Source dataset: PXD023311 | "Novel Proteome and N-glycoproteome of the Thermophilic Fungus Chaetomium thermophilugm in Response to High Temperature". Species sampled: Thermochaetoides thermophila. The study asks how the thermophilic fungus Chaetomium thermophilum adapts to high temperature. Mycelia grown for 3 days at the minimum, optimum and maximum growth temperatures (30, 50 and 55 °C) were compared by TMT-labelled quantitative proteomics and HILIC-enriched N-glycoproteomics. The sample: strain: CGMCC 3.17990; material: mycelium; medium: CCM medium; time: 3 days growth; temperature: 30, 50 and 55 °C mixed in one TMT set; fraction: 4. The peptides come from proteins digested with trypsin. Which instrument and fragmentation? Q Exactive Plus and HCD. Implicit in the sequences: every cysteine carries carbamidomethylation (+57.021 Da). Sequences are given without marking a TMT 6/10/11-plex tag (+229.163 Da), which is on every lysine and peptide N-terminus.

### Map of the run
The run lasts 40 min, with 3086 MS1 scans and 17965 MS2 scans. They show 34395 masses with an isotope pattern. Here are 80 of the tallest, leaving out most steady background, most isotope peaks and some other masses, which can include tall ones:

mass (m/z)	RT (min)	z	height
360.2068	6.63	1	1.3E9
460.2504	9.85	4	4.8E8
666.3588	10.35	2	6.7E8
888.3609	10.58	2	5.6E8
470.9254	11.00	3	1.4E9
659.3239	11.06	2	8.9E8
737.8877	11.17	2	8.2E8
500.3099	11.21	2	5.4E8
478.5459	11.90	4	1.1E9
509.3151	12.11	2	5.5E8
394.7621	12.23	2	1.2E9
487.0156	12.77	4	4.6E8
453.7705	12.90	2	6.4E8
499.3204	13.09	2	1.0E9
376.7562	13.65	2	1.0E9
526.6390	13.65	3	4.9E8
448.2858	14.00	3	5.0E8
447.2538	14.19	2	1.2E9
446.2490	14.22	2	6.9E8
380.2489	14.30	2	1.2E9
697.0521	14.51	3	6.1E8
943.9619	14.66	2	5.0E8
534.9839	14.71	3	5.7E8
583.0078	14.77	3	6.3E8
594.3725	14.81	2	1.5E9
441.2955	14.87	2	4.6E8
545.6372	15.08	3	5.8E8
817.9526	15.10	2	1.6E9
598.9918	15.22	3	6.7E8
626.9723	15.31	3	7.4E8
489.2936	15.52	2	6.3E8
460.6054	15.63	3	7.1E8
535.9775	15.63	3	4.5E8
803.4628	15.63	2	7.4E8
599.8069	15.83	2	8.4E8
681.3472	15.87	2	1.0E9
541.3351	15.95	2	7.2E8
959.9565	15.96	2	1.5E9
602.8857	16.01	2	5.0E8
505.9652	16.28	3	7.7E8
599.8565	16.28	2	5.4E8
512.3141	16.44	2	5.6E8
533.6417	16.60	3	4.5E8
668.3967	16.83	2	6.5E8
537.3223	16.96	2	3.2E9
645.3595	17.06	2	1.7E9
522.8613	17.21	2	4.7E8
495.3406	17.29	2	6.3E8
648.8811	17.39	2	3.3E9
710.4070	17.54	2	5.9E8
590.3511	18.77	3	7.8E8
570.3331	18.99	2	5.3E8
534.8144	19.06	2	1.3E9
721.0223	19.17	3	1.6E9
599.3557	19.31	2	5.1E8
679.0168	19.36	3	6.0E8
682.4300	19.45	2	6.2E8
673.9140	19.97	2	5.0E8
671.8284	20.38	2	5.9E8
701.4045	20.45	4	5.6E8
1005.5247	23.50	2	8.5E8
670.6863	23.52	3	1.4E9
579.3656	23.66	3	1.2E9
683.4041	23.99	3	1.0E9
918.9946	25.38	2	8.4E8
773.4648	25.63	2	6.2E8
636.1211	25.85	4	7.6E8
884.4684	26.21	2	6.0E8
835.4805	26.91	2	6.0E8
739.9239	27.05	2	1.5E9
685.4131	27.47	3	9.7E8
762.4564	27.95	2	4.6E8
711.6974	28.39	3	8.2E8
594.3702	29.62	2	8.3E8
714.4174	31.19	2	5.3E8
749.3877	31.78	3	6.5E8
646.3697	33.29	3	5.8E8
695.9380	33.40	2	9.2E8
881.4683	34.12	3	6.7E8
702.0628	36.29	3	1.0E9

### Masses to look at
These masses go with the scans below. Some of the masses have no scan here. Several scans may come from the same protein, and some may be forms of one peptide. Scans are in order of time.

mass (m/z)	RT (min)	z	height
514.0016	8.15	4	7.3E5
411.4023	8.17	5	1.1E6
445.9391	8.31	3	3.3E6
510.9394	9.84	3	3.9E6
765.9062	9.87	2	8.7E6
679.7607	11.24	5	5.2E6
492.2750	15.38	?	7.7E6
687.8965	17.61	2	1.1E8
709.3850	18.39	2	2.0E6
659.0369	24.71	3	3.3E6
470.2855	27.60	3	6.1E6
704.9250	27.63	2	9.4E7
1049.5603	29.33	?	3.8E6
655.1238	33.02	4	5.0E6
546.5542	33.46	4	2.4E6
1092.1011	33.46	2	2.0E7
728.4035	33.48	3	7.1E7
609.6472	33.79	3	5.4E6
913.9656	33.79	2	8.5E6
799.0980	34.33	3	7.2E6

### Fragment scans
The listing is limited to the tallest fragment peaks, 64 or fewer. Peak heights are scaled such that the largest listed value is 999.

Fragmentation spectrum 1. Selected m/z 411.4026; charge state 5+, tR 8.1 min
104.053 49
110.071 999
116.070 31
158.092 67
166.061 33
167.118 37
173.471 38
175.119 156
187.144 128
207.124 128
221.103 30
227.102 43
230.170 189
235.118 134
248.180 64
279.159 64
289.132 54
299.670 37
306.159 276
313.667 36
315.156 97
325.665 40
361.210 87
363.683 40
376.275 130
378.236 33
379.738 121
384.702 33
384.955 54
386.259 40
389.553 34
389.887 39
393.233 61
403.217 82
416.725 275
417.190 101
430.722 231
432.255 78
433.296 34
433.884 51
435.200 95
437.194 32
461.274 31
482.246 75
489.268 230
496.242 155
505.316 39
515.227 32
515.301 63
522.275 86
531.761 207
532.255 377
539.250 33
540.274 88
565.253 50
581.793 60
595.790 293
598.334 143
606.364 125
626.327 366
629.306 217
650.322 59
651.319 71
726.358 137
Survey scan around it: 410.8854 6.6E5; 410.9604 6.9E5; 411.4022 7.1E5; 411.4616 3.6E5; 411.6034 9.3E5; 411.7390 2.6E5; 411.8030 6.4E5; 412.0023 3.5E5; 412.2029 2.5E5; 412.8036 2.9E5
Top candidate: MQHPHMAQHPPPEMR
Confidence: 0.99
Not ruled out: nothing close
Source protein: LsmAD domain-containing protein (CTHT_0015730, G0S224, Chaetomium thermophilum)
Peak identities:
110.071 H immonium
532.255 y4
626.327 b3
595.790 b8^2
306.159 y2
430.722 b5^2
489.268 b2
629.306 y5
531.761 b7^2
230.170 intact tag
175.119 y1
496.242 b6^2
598.334 a3
726.358 y6
235.118 int(HP)
207.124 int(HP-CO)
417.190 y3-H2O
315.156 y5^2
435.200 y3
361.210 b1
158.092 y1-NH3
289.132 y2-NH3
565.253 int(PHMAQ)
104.053 M immonium
227.102 int(PE)
363.683 y6^2
313.667 b3^2
437.194 int(PHMA)
515.227 y4-NH3
461.274 a2

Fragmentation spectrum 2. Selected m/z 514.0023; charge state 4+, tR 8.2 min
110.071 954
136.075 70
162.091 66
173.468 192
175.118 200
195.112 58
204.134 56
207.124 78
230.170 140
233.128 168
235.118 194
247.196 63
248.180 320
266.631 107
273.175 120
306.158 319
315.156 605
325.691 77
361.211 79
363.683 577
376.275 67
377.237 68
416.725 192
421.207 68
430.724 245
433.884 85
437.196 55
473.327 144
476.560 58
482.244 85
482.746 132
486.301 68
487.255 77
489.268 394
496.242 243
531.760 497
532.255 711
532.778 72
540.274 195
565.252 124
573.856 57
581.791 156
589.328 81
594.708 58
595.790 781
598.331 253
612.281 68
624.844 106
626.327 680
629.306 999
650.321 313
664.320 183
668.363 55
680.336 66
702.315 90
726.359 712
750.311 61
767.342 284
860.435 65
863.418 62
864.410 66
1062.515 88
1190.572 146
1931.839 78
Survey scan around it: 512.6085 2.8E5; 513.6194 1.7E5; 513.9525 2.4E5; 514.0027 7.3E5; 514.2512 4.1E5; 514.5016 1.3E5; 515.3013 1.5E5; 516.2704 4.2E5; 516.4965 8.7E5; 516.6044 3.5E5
Same neutral mass as scan 1, in a different charge state and at about the same time. Recurring here: scan 1's b8^2, y1, y2, y4, y5, y5^2, y6 and y6^2.
Top candidate: MQHPHMAQHPPPEMR
Confidence: 0.99
Not ruled out: nothing close
Source protein: LsmAD domain-containing protein (CTHT_0015730, G0S224, Chaetomium thermophilum)
Peak identities:
629.306 y5
110.071 H immonium
595.790 b8^2
726.359 y6
532.255 y4
626.327 b3
315.156 y5^2
363.683 y6^2
531.760 b7^2
489.268 b2
306.158 y2
598.331 a3
430.724 b5^2
496.242 b6^2
175.118 y1
540.274 b12^3
235.118 int(HP)
664.320 b9^2
1190.572 b8
230.170 intact tag
565.252 int(PHMAQ)
266.631 y4^2
702.315 int(PHMAQH)
1062.515 b7
361.211 b1
207.124 int(HP-CO)
612.281 y5-NH3
421.207 int(PPPE)
860.435 b5
863.418 y7
476.560 y12^3
195.112 int(PP)
437.196 int(PHMA)

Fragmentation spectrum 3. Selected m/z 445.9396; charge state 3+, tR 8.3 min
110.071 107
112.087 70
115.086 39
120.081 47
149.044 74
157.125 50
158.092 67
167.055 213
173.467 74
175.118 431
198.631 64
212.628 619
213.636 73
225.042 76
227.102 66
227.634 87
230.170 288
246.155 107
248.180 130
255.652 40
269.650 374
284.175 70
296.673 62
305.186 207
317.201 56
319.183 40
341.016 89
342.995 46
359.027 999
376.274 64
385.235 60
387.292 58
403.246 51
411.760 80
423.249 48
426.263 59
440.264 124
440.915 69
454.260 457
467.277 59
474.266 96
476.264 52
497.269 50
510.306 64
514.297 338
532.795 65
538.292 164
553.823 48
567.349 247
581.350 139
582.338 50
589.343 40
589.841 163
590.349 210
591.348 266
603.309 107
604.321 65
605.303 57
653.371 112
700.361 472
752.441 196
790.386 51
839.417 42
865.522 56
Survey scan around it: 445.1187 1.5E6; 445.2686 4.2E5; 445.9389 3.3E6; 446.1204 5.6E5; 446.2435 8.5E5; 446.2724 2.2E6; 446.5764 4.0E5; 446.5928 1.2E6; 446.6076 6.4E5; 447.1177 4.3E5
Top candidate: SHIVRPLER
Confidence: 0.98
Not ruled out: nothing close
Source protein: Protein HIR (CTHT_0040880, G0SA37, Chaetomium thermophilum)
Peak identities:
454.260 b2
175.118 y1
514.297 y4
230.170 intact tag
567.349 b3
752.441 y6-NH3
581.350 b8^2
440.264 prec-NH3^3
653.371 y5-NH3
110.071 H immonium
227.634 b2^2
411.760 b5^2
112.087 R-NH3 immonium
284.175 b3^2
158.092 y1-NH3
510.306 y8^2
385.235 y6^2
426.263 a2
317.201 b1
865.522 y7-NH3
403.246 b5-NH3^2
497.269 y4-NH3

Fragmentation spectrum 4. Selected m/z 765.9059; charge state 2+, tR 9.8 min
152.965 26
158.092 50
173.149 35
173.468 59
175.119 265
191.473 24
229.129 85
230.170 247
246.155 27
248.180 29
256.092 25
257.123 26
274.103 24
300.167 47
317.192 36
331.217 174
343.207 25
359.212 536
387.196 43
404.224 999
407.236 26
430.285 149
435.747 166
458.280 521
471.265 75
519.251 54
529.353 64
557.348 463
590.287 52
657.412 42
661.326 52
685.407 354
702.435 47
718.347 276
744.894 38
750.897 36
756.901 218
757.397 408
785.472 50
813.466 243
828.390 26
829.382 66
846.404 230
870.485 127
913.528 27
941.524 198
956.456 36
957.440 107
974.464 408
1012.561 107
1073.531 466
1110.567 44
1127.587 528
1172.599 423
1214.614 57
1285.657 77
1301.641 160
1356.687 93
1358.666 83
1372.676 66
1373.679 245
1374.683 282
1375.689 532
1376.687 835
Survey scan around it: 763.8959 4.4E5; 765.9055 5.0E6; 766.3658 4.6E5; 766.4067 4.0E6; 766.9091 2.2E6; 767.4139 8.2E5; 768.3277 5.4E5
Top candidate: EVVQQGAADSAAR
Confidence: 0.99
Not ruled out: nothing close
Source protein: Oligopeptide transporter protein (CTHT_0074600, G0SI59, Chaetomium thermophilum)
Peak identities:
404.224 y4
359.212 b1
1127.587 b9
458.280 b2
1073.531 y11
557.348 b3
1172.599 y12
757.397 prec-NH3^2
974.464 y10
685.407 b4
718.347 y8
175.119 y1
230.170 intact tag
813.466 b5
846.404 y9
756.901 prec-H2O^2
941.524 b7
331.217 a1
430.285 a2
870.485 b6
1012.561 b8
957.440 y10-NH3
1356.687 b12
229.129 y2-NH3
1285.657 b11
829.382 y9-NH3
529.353 a3
1214.614 b10
519.251 y5
661.326 y7
590.287 y6
158.092 y1-NH3
785.472 a5
300.167 y3-NH3
1110.567 b9-NH3
387.196 y4-NH3
657.412 a4
956.456 y10-H2O
317.192 y3
246.155 y2
913.528 a7
257.123 int(QQ)
828.390 y9-H2O
256.092 int(ADS-H2O)
274.103 int(ADS)

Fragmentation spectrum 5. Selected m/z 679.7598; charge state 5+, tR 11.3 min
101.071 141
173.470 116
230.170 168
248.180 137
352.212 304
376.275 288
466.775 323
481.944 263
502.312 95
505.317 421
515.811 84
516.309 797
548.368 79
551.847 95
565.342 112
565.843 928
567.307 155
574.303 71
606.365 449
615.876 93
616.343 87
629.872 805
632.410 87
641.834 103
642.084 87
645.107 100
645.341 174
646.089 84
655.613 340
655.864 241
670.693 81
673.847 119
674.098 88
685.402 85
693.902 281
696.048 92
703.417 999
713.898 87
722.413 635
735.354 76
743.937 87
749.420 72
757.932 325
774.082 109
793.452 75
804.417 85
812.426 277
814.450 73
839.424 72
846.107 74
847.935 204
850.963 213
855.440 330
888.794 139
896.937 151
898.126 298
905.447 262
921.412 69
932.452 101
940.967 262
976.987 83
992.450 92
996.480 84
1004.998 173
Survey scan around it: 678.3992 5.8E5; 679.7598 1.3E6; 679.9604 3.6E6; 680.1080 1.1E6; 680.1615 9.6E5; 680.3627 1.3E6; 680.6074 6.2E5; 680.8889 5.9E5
Top candidate: SEKEVVQQGAADSAARPHDEQPTEK
Confidence: 0.99
Not ruled out: nothing close
Source protein: Oligopeptide transporter protein (CTHT_0074600, G0SI59, Chaetomium thermophilum)
Peak identities:
703.417 y4
565.843 b6^2
629.872 b7^2
516.309 b5^2
722.413 b9^2
606.365 y3
505.317 y2
855.440 b20^3
757.932 b10^2
466.775 b4^2
352.212 y4^2
898.126 b21^3
376.275 y1
693.902 b8^2
812.426 b19^3
905.447 y14^2
940.967 y15^2
850.963 b12^2
847.935 y13^2
1004.998 y17^2
230.170 intact tag
896.937 y14-NH3^2
101.071 Q immonium
774.082 b18^3
932.452 y15-NH3^2
696.048 b16^3
713.898 b9-NH3^2
685.402 y4-H2O
804.417 y12^2
996.480 y17-NH3^2
793.452 b11^2
814.450 y5-NH3
749.420 b10-NH3^2
839.424 y13-NH3^2

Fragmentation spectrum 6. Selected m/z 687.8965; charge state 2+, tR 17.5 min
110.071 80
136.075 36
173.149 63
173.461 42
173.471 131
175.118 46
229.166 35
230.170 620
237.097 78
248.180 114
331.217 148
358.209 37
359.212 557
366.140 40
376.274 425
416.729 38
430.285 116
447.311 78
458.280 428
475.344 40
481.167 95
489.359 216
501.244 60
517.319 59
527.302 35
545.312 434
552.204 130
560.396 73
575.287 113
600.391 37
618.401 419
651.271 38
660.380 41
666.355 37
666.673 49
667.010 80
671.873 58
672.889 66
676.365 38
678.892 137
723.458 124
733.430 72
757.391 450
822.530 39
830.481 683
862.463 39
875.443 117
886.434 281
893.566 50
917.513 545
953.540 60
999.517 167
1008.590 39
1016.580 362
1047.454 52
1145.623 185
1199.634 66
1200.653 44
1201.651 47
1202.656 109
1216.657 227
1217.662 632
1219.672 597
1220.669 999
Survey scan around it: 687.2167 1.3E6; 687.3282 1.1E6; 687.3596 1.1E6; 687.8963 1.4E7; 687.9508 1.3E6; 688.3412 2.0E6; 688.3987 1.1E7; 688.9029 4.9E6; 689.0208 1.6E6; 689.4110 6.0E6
Top candidate: EVSPDELK
Confidence: 0.99
Not ruled out: nothing close
Source protein: Translocon-associated protein subunit alpha (CTHT_0065860, G0SGC8, Chaetomium thermophilum)
Peak identities:
830.481 y5
230.170 intact tag
359.212 b1
917.513 y6
757.391 b5
545.312 b3
458.280 b2
376.274 y1
618.401 y3
1016.580 y7
886.434 b6
489.359 y2
999.517 b7
331.217 a1
678.892 prec-H2O^2
430.285 a2
733.430 y4
517.319 a3
600.391 y3-H2O
358.209 y4-H2O^2
527.302 b3-H2O

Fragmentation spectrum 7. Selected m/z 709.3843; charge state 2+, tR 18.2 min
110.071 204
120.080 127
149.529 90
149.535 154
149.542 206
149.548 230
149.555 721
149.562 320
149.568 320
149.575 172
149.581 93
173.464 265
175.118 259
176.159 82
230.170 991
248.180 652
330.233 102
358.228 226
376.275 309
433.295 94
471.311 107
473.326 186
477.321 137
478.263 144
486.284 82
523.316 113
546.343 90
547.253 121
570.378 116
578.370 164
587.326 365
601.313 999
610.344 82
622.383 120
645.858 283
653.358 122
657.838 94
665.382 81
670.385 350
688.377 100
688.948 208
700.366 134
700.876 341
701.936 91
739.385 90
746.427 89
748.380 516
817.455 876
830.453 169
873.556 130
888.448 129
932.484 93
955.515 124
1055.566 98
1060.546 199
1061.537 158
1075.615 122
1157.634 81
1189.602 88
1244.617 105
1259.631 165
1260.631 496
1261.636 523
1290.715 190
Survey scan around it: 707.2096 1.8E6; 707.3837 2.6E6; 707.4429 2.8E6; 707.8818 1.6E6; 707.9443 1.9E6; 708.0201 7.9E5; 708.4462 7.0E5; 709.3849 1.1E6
Top candidate: QQDFPPLTSR
Confidence: 0.99
Not ruled out: nothing close
Source protein: LsmAD domain-containing protein (CTHT_0015730, G0S224, Chaetomium thermophilum)
Peak identities:
601.313 b3
230.170 intact tag
817.455 y7
748.380 b4
670.385 y6
700.876 prec-NH3^2
175.118 y1
358.228 b1
1060.546 y9
120.080 F immonium
653.358 y6-NH3
330.233 a1
1055.566 b7
932.484 y8
486.284 b2

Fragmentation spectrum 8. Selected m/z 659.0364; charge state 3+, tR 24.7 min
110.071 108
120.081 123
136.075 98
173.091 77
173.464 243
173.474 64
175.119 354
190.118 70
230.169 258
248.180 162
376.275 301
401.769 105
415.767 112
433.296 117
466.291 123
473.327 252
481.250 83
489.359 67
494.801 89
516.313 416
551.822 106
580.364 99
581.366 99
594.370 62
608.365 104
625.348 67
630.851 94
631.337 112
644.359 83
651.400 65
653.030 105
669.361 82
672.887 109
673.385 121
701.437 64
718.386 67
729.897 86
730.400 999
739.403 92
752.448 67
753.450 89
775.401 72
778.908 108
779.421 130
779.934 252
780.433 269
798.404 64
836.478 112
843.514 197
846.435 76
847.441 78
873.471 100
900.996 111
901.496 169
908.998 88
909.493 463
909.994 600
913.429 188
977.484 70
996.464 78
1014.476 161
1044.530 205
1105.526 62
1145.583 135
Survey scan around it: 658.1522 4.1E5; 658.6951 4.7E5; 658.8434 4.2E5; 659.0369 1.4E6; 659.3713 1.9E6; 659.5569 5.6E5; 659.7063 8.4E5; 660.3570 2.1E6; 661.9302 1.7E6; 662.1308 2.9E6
Top candidate: KGWTGGGLEDVLER
Confidence: 0.99
Not ruled out: nothing close
Source protein: Phospholipid-binding protein (CTHT_0012400, G0S155, Chaetomium thermophilum)
Peak identities:
730.400 b10^2
516.313 y4
175.119 y1
780.433 b11^2 M+1
230.169 intact tag
779.934 b11^2
1044.530 y10
901.496 b13^2 M+1
1145.583 y11
466.291 b4^2
673.385 b9^2 M+1
836.478 b12^2
631.337 y5
415.767 b3^2
900.996 b13^2
672.887 b9^2
551.822 b7^2
653.030 prec-H2O^3
608.365 b8^2
873.471 y7
494.801 b5^2

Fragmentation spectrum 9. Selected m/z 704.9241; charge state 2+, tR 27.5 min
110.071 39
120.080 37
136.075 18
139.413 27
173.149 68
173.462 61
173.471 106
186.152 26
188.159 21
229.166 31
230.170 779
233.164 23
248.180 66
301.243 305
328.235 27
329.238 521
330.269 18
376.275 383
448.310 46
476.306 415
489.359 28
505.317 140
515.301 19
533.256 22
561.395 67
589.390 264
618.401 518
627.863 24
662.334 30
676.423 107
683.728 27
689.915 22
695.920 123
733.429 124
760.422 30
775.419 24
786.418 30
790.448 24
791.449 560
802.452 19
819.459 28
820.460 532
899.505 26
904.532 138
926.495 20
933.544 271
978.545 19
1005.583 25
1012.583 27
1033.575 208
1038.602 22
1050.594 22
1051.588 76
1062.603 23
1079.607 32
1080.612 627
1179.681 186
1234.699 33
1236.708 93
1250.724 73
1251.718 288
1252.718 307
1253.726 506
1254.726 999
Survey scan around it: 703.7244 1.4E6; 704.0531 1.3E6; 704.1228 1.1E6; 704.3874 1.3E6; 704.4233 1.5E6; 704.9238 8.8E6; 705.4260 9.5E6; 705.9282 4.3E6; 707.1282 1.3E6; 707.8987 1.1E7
Top candidate: VFISDLEK
Confidence: 0.99
Not ruled out: nothing close
Source protein: Phenol 2-monooxygenase-like protein (CTHT_0016100, G0S261, Chaetomium thermophilum)
Peak identities:
230.170 intact tag
1080.612 y7
791.449 b5
820.460 y5
329.238 b1
618.401 y3
476.306 b2
376.275 y1
301.243 a1
933.544 y6
589.390 b3
1033.575 b7
505.317 y2
904.532 b6
733.429 y4
695.920 prec-H2O^2
676.423 b4
561.395 a3
448.310 a2
120.080 F immonium
1005.583 a7
1062.603 y7-H2O
802.452 y5-H2O

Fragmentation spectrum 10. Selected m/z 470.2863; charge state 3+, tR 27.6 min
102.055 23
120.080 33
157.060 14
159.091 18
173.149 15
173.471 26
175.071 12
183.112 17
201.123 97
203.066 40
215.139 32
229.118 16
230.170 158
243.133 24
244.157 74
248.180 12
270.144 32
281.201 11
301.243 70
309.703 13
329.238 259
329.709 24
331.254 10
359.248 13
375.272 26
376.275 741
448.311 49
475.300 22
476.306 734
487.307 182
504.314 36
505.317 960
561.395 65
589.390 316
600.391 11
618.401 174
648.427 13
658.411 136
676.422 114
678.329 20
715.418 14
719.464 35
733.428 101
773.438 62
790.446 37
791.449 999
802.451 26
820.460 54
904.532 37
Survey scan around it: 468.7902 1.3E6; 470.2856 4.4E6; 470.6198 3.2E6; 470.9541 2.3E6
Same neutral mass as scan 9, at another charge and at about the same time. Recurring here: scan 9's b4, b5, b6, y1, y2, y3, y4 and y5.
Top candidate: VFISDLEK
Confidence: 0.99
Not ruled out: nothing close
Source protein: Phenol 2-monooxygenase-like protein (CTHT_0016100, G0S261, Chaetomium thermophilum)
Peak identities:
791.449 b5
505.317 y2
376.275 y1
476.306 b2
589.390 b3
329.238 b1
487.307 y2-H2O
618.401 y3
230.170 intact tag
658.411 b4-H2O
676.422 b4
733.428 y4
201.123 int(IS)
244.157 y2-H2O^2
301.243 a1
561.395 a3
773.438 b5-H2O
820.460 y5
448.311 a2
203.066 int(SD)
904.532 b6
120.080 F immonium
215.139 int(LE-CO)
802.451 y5-H2O
243.133 int(LE)
102.055 E immonium
183.112 int(IS-H2O)
229.118 int(DL)
715.418 y4-H2O
359.248 y1-NH3
309.703 y3^2
648.427 a4
175.071 int(SD-CO)
600.391 y3-H2O

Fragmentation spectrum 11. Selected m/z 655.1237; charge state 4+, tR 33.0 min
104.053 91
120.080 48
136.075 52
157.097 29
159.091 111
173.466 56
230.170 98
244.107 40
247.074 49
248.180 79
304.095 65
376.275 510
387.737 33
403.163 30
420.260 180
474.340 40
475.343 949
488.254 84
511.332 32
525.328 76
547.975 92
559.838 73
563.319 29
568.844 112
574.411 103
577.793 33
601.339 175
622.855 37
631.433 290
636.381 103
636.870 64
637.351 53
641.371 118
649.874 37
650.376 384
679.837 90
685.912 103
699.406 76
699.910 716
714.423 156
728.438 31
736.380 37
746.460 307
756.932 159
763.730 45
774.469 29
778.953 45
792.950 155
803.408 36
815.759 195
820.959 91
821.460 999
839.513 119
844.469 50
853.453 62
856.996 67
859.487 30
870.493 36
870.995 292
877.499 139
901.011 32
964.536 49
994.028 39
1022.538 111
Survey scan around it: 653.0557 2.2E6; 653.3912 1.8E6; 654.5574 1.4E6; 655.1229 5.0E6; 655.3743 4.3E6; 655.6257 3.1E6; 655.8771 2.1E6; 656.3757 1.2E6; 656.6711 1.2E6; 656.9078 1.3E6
Top candidate: HKDPISYVWGVMDGVVK
Confidence: 0.99
Not ruled out: nothing close
Source protein: Phenol 2-monooxygenase-like protein (CTHT_0016100, G0S261, Chaetomium thermophilum)
Peak identities:
821.460 b10^2
475.343 y2
699.910 b8^2
376.275 y1
650.376 b7^2
746.460 y5
870.995 b11^2
631.433 y4
420.260 b3^2
601.339 y9-H2O^2
792.950 b9^2
877.499 y6
839.513 b3
641.371 b7-H2O^2
568.844 b6^2
1022.538 b14^2
159.091 W immonium
574.411 y3
230.170 intact tag
547.975 b10^3
104.053 M immonium
525.328 b5^2
559.838 b6-H2O^2
304.095 int(MDG)
136.075 Y immonium
247.074 int(MD)
244.107 int(WG)
994.028 b13^2
859.487 y6-H2O
403.163 int(GVMD)
157.097 int(GV)

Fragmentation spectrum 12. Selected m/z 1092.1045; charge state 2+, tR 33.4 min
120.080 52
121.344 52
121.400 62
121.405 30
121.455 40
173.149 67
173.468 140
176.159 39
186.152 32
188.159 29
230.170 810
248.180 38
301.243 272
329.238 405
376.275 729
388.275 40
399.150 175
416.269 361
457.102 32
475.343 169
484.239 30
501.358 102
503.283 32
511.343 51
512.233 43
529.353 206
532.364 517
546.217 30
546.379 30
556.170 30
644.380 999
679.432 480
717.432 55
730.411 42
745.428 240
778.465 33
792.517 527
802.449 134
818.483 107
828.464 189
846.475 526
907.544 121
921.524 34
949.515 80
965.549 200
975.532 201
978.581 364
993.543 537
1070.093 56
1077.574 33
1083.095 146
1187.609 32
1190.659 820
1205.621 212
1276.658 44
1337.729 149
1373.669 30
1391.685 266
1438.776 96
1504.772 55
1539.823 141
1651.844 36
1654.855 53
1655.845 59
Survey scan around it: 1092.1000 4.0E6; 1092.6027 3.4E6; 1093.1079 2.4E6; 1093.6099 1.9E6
Top candidate: VSIDTTFPDADIFGVK
Confidence: 0.99
Not ruled out: nothing close
Source protein: Translocon-associated protein subunit alpha (CTHT_0065860, G0SGC8, Chaetomium thermophilum)
Peak identities:
644.380 b4
1190.659 y9
230.170 intact tag
376.275 y1
993.543 b7
792.517 y5
846.475 b6
532.364 y3
679.432 y4
329.238 b1
978.581 y7
416.269 b2
301.243 a1
1391.685 b11
745.428 b5
1205.621 b9
529.353 b3
975.532 b7-H2O
965.549 a7
828.464 b6-H2O
399.150 int(PDAD)
475.343 y2
1337.729 y10
1083.095 prec-H2O^2
1539.823 y12
907.544 y6
818.483 a6
501.358 a3
1438.776 y11
1655.845 y13 M+1
717.432 a5
1504.772 b12
1654.855 y13
120.080 F immonium
511.343 b3-H2O
1276.658 b10
512.233 int(PDADI)
388.275 a2
1651.844 b13
1187.609 b9-H2O
1373.669 b11-H2O

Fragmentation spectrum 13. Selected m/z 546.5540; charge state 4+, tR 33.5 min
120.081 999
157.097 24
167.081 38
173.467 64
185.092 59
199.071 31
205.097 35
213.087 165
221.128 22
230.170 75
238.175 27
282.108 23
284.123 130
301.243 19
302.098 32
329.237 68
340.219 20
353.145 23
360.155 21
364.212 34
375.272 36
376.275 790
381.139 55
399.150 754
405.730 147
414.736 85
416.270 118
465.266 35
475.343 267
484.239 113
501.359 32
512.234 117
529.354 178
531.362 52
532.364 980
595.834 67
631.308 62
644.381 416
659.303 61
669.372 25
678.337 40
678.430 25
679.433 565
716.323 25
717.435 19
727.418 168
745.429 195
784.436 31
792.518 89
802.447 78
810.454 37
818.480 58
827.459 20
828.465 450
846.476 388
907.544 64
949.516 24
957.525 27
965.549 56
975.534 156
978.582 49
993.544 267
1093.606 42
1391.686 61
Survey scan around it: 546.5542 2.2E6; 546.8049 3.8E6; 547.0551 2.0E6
Same neutral mass as scan 12, at another charge and at about the same time. The peaks in common include scan 12's b11, y1, y2, y3, y4, y5, y6 and y7.
Top candidate: VSIDTTFPDADIFGVK
Confidence: 0.99
Not ruled out: nothing close
Source protein: Translocon-associated protein subunit alpha (CTHT_0065860, G0SGC8, Chaetomium thermophilum)
Peak identities:
120.081 F immonium
532.364 y3
376.275 y1
399.150 int(PDAD)
679.433 y4
828.465 b6-H2O
644.381 b4
846.476 b6
993.544 b7
475.343 y2
745.429 b5
529.354 b3
727.418 b5-H2O
213.087 int(PD)
975.534 b7-H2O
284.123 int(PDA)
416.270 b2
512.234 int(PDADI)
792.518 y5
230.170 intact tag
329.237 b1
595.834 y9^2
907.544 y6
659.303 int(PDADIF)
1391.686 b11
185.092 int(PD-CO)
818.480 a6
965.549 a7
978.582 y7
1093.606 y8
205.097 int(FG)
302.098 int(DAD)
501.359 a3
238.175 y2^2
669.372 y10^2
157.097 int(GV)
360.155 int(FPD)
340.219 y4^2
717.435 a5
301.243 a1

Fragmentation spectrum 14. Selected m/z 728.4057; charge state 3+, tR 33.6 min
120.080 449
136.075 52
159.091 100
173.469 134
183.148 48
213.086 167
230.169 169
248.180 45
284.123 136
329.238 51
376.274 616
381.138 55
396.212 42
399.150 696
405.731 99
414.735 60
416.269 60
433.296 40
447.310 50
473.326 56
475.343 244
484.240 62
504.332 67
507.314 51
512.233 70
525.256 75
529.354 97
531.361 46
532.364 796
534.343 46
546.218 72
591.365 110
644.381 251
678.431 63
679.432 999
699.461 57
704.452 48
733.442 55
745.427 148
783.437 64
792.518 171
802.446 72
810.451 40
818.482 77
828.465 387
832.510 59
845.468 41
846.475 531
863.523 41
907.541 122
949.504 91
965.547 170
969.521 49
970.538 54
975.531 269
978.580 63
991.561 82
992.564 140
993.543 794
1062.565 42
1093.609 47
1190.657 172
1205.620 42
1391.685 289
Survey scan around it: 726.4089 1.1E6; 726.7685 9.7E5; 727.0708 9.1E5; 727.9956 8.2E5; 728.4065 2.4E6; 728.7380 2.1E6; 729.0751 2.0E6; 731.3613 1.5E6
Same neutral mass as scan 12, in a different charge state and at about the same time. Recurring here: that scan's y1, y2, y3, y4, y5, y6, y7 and y9.
Top candidate: VSIDTTFPDADIFGVK
Confidence: 0.99
Not ruled out: nothing close
Source protein: Translocon-associated protein subunit alpha (CTHT_0065860, G0SGC8, Chaetomium thermophilum)
Peak identities:
679.432 y4
532.364 y3
993.543 b7
399.150 int(PDAD)
376.274 y1
846.475 b6
120.080 F immonium
828.465 b6-H2O
1391.685 b11
975.531 b7-H2O
644.381 b4
475.343 y2
1190.657 y9
792.518 y5
965.547 a7
230.169 intact tag
213.086 int(PD)
745.427 b5
284.123 int(PDA)
907.541 y6
529.354 b3
818.482 a6
512.233 int(PDADI)
978.580 y7
416.269 b2
329.238 b1
1093.609 y8
1205.620 b9

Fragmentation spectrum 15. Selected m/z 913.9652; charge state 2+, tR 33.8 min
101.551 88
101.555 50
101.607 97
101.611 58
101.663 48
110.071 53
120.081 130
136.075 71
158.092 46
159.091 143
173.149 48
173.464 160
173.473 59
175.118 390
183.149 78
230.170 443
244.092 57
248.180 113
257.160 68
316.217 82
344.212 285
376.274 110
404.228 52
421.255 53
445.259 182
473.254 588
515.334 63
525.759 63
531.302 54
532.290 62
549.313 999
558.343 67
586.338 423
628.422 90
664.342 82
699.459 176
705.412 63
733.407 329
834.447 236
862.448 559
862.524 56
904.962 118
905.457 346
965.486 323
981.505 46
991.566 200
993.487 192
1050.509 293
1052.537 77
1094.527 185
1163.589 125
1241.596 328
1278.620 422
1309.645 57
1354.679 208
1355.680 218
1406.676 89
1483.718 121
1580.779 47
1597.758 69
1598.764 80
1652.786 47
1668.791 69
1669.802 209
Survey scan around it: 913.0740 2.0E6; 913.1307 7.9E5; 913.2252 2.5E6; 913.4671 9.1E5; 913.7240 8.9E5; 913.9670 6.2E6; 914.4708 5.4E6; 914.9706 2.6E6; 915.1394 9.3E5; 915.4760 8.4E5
Top candidate: NELFEMGLDQFVR
Confidence: 0.99
Not ruled out: nothing close
Source protein: Trafficking protein particle complex subunit (CTHT_0023180, G0S4Q7, Chaetomium thermophilum)
Peak identities:
549.313 y4
473.254 b2
862.448 b5
230.170 intact tag
586.338 b3
1278.620 b9
175.118 y1
905.457 prec-NH3^2
733.407 b4
1241.596 y10
965.486 y8
1050.509 b7
344.212 b1
834.447 y7
1355.680 y11 M+1
1354.679 y11
993.487 b6
1094.527 y9
445.259 a2
120.081 F immonium
1163.589 b8
1483.718 y12
904.962 prec-H2O^2
1406.676 b10
316.217 a1
664.342 y5
257.160 y2-NH3
558.343 a3
705.412 a4
532.290 y4-NH3
244.092 int(DQ)
531.302 y4-H2O
421.255 y3
404.228 y3-NH3
158.092 y1-NH3

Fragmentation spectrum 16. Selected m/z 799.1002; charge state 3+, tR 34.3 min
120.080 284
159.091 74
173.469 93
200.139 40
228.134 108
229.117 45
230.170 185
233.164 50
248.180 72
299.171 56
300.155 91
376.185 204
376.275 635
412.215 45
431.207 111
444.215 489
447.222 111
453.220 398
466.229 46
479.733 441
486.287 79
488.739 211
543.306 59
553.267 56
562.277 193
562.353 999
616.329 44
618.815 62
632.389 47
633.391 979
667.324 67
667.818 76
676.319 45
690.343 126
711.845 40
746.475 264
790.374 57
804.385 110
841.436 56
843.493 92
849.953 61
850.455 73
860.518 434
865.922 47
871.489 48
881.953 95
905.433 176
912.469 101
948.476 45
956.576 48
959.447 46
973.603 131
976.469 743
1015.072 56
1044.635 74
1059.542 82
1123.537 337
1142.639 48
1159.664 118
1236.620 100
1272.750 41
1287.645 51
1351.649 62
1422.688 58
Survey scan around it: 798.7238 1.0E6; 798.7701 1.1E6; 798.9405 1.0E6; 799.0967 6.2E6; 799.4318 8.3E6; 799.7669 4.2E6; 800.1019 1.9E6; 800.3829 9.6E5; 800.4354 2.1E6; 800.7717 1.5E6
Top candidate: AGQGM[Oxidation]NTAFLDALNLAWK
Confidence: 0.99
Not ruled out: nothing close
Source protein: Phenol 2-monooxygenase-like protein (CTHT_0016100, G0S261, Chaetomium thermophilum)
Peak identities:
562.353 y2
633.391 y3
976.469 b8
376.275 y1
860.518 y5
1123.537 b9
120.080 F immonium
746.475 y4
376.185 int(FLD)
230.170 intact tag
905.433 b7
973.603 y6
690.343 b5
1159.664 y8
447.222 int(AFLD)
804.385 b6
228.134 int(LN)
912.469 b8-CH4SO
1236.620 b10
843.493 y5-NH3
300.155 int(LDA)
1059.542 b9-CH4SO
486.287 b3
159.091 W immonium
1044.635 y7
1351.649 b11
543.306 b4
1422.688 b12
841.436 b7-CH4SO
299.171 int(ALN)
1287.645 b11-CH4SO
1142.639 y8-NH3
956.576 y6-NH3
959.447 b8-NH3
229.117 int(LD)
948.476 a8
1272.750 y9
200.139 int(LN-CO)

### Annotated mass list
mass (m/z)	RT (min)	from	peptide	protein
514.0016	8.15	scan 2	MQHPHMAQHPPPEMR	LsmAD domain-containing protein (G0S224)
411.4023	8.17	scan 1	MQHPHMAQHPPPEMR	LsmAD domain-containing protein (G0S224)
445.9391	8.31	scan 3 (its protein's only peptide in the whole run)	SHIVRPLER	Protein HIR (G0SA37) (rests on one peptide)
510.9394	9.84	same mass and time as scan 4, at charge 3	EVVQQGAADSAAR	Oligopeptide transporter protein (G0SI59)
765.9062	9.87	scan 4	EVVQQGAADSAAR	Oligopeptide transporter protein (G0SI59)
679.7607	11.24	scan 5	SEKEVVQQGAADSAARPHDEQPTEK	Oligopeptide transporter protein (G0SI59)
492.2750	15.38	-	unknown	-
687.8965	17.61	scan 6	EVSPDELK	Translocon-associated protein subunit alpha (G0SGC8)
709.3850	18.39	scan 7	QQDFPPLTSR	LsmAD domain-containing protein (G0S224)
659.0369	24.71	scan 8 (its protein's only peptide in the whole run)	KGWTGGGLEDVLER	Phospholipid-binding protein (G0S155) (rests on one peptide)
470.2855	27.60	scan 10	VFISDLEK	Phenol 2-monooxygenase-like protein (G0S261)
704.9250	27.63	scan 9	VFISDLEK	Phenol 2-monooxygenase-like protein (G0S261)
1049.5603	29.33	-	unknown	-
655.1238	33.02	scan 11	HKDPISYVWGVMDGVVK	Phenol 2-monooxygenase-like protein (G0S261)
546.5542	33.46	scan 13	VSIDTTFPDADIFGVK	Translocon-associated protein subunit alpha (G0SGC8)
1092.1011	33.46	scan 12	VSIDTTFPDADIFGVK	Translocon-associated protein subunit alpha (G0SGC8)
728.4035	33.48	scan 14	VSIDTTFPDADIFGVK	Translocon-associated protein subunit alpha (G0SGC8)
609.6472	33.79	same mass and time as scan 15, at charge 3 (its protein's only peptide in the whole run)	NELFEMGLDQFVR	Trafficking protein particle complex subunit (G0S4Q7) (rests on one peptide)
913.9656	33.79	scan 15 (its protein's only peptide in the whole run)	NELFEMGLDQFVR	Trafficking protein particle complex subunit (G0S4Q7) (rests on one peptide)
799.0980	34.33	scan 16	AGQGM[Oxidation]NTAFLDALNLAWK	Phenol 2-monooxygenase-like protein (G0S261)

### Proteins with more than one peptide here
- Scans 1, 2 and 7: 2 peptides of LsmAD domain-containing protein (CTHT_0015730, G0S224, Chaetomium thermophilum). These scans cover residues 299-308 and 687-701 of its 1092 residues.
- Scans 4 and 5: 2 peptides of Oligopeptide transporter protein (CTHT_0074600, G0SI59, Chaetomium thermophilum). These scans cover residues 2-26 of its 745 residues.
- Scans 6, 12, 13 and 14: 2 peptides of Translocon-associated protein subunit alpha (CTHT_0065860, G0SGC8, Chaetomium thermophilum). These scans cover residues 35-58 of its 278 residues.
- Scans 9, 10, 11 and 16: 3 peptides of Phenol 2-monooxygenase-like protein (CTHT_0016100, G0S261, Chaetomium thermophilum). These scans cover residues 132-139, 205-221 and 329-346 of its 651 residues.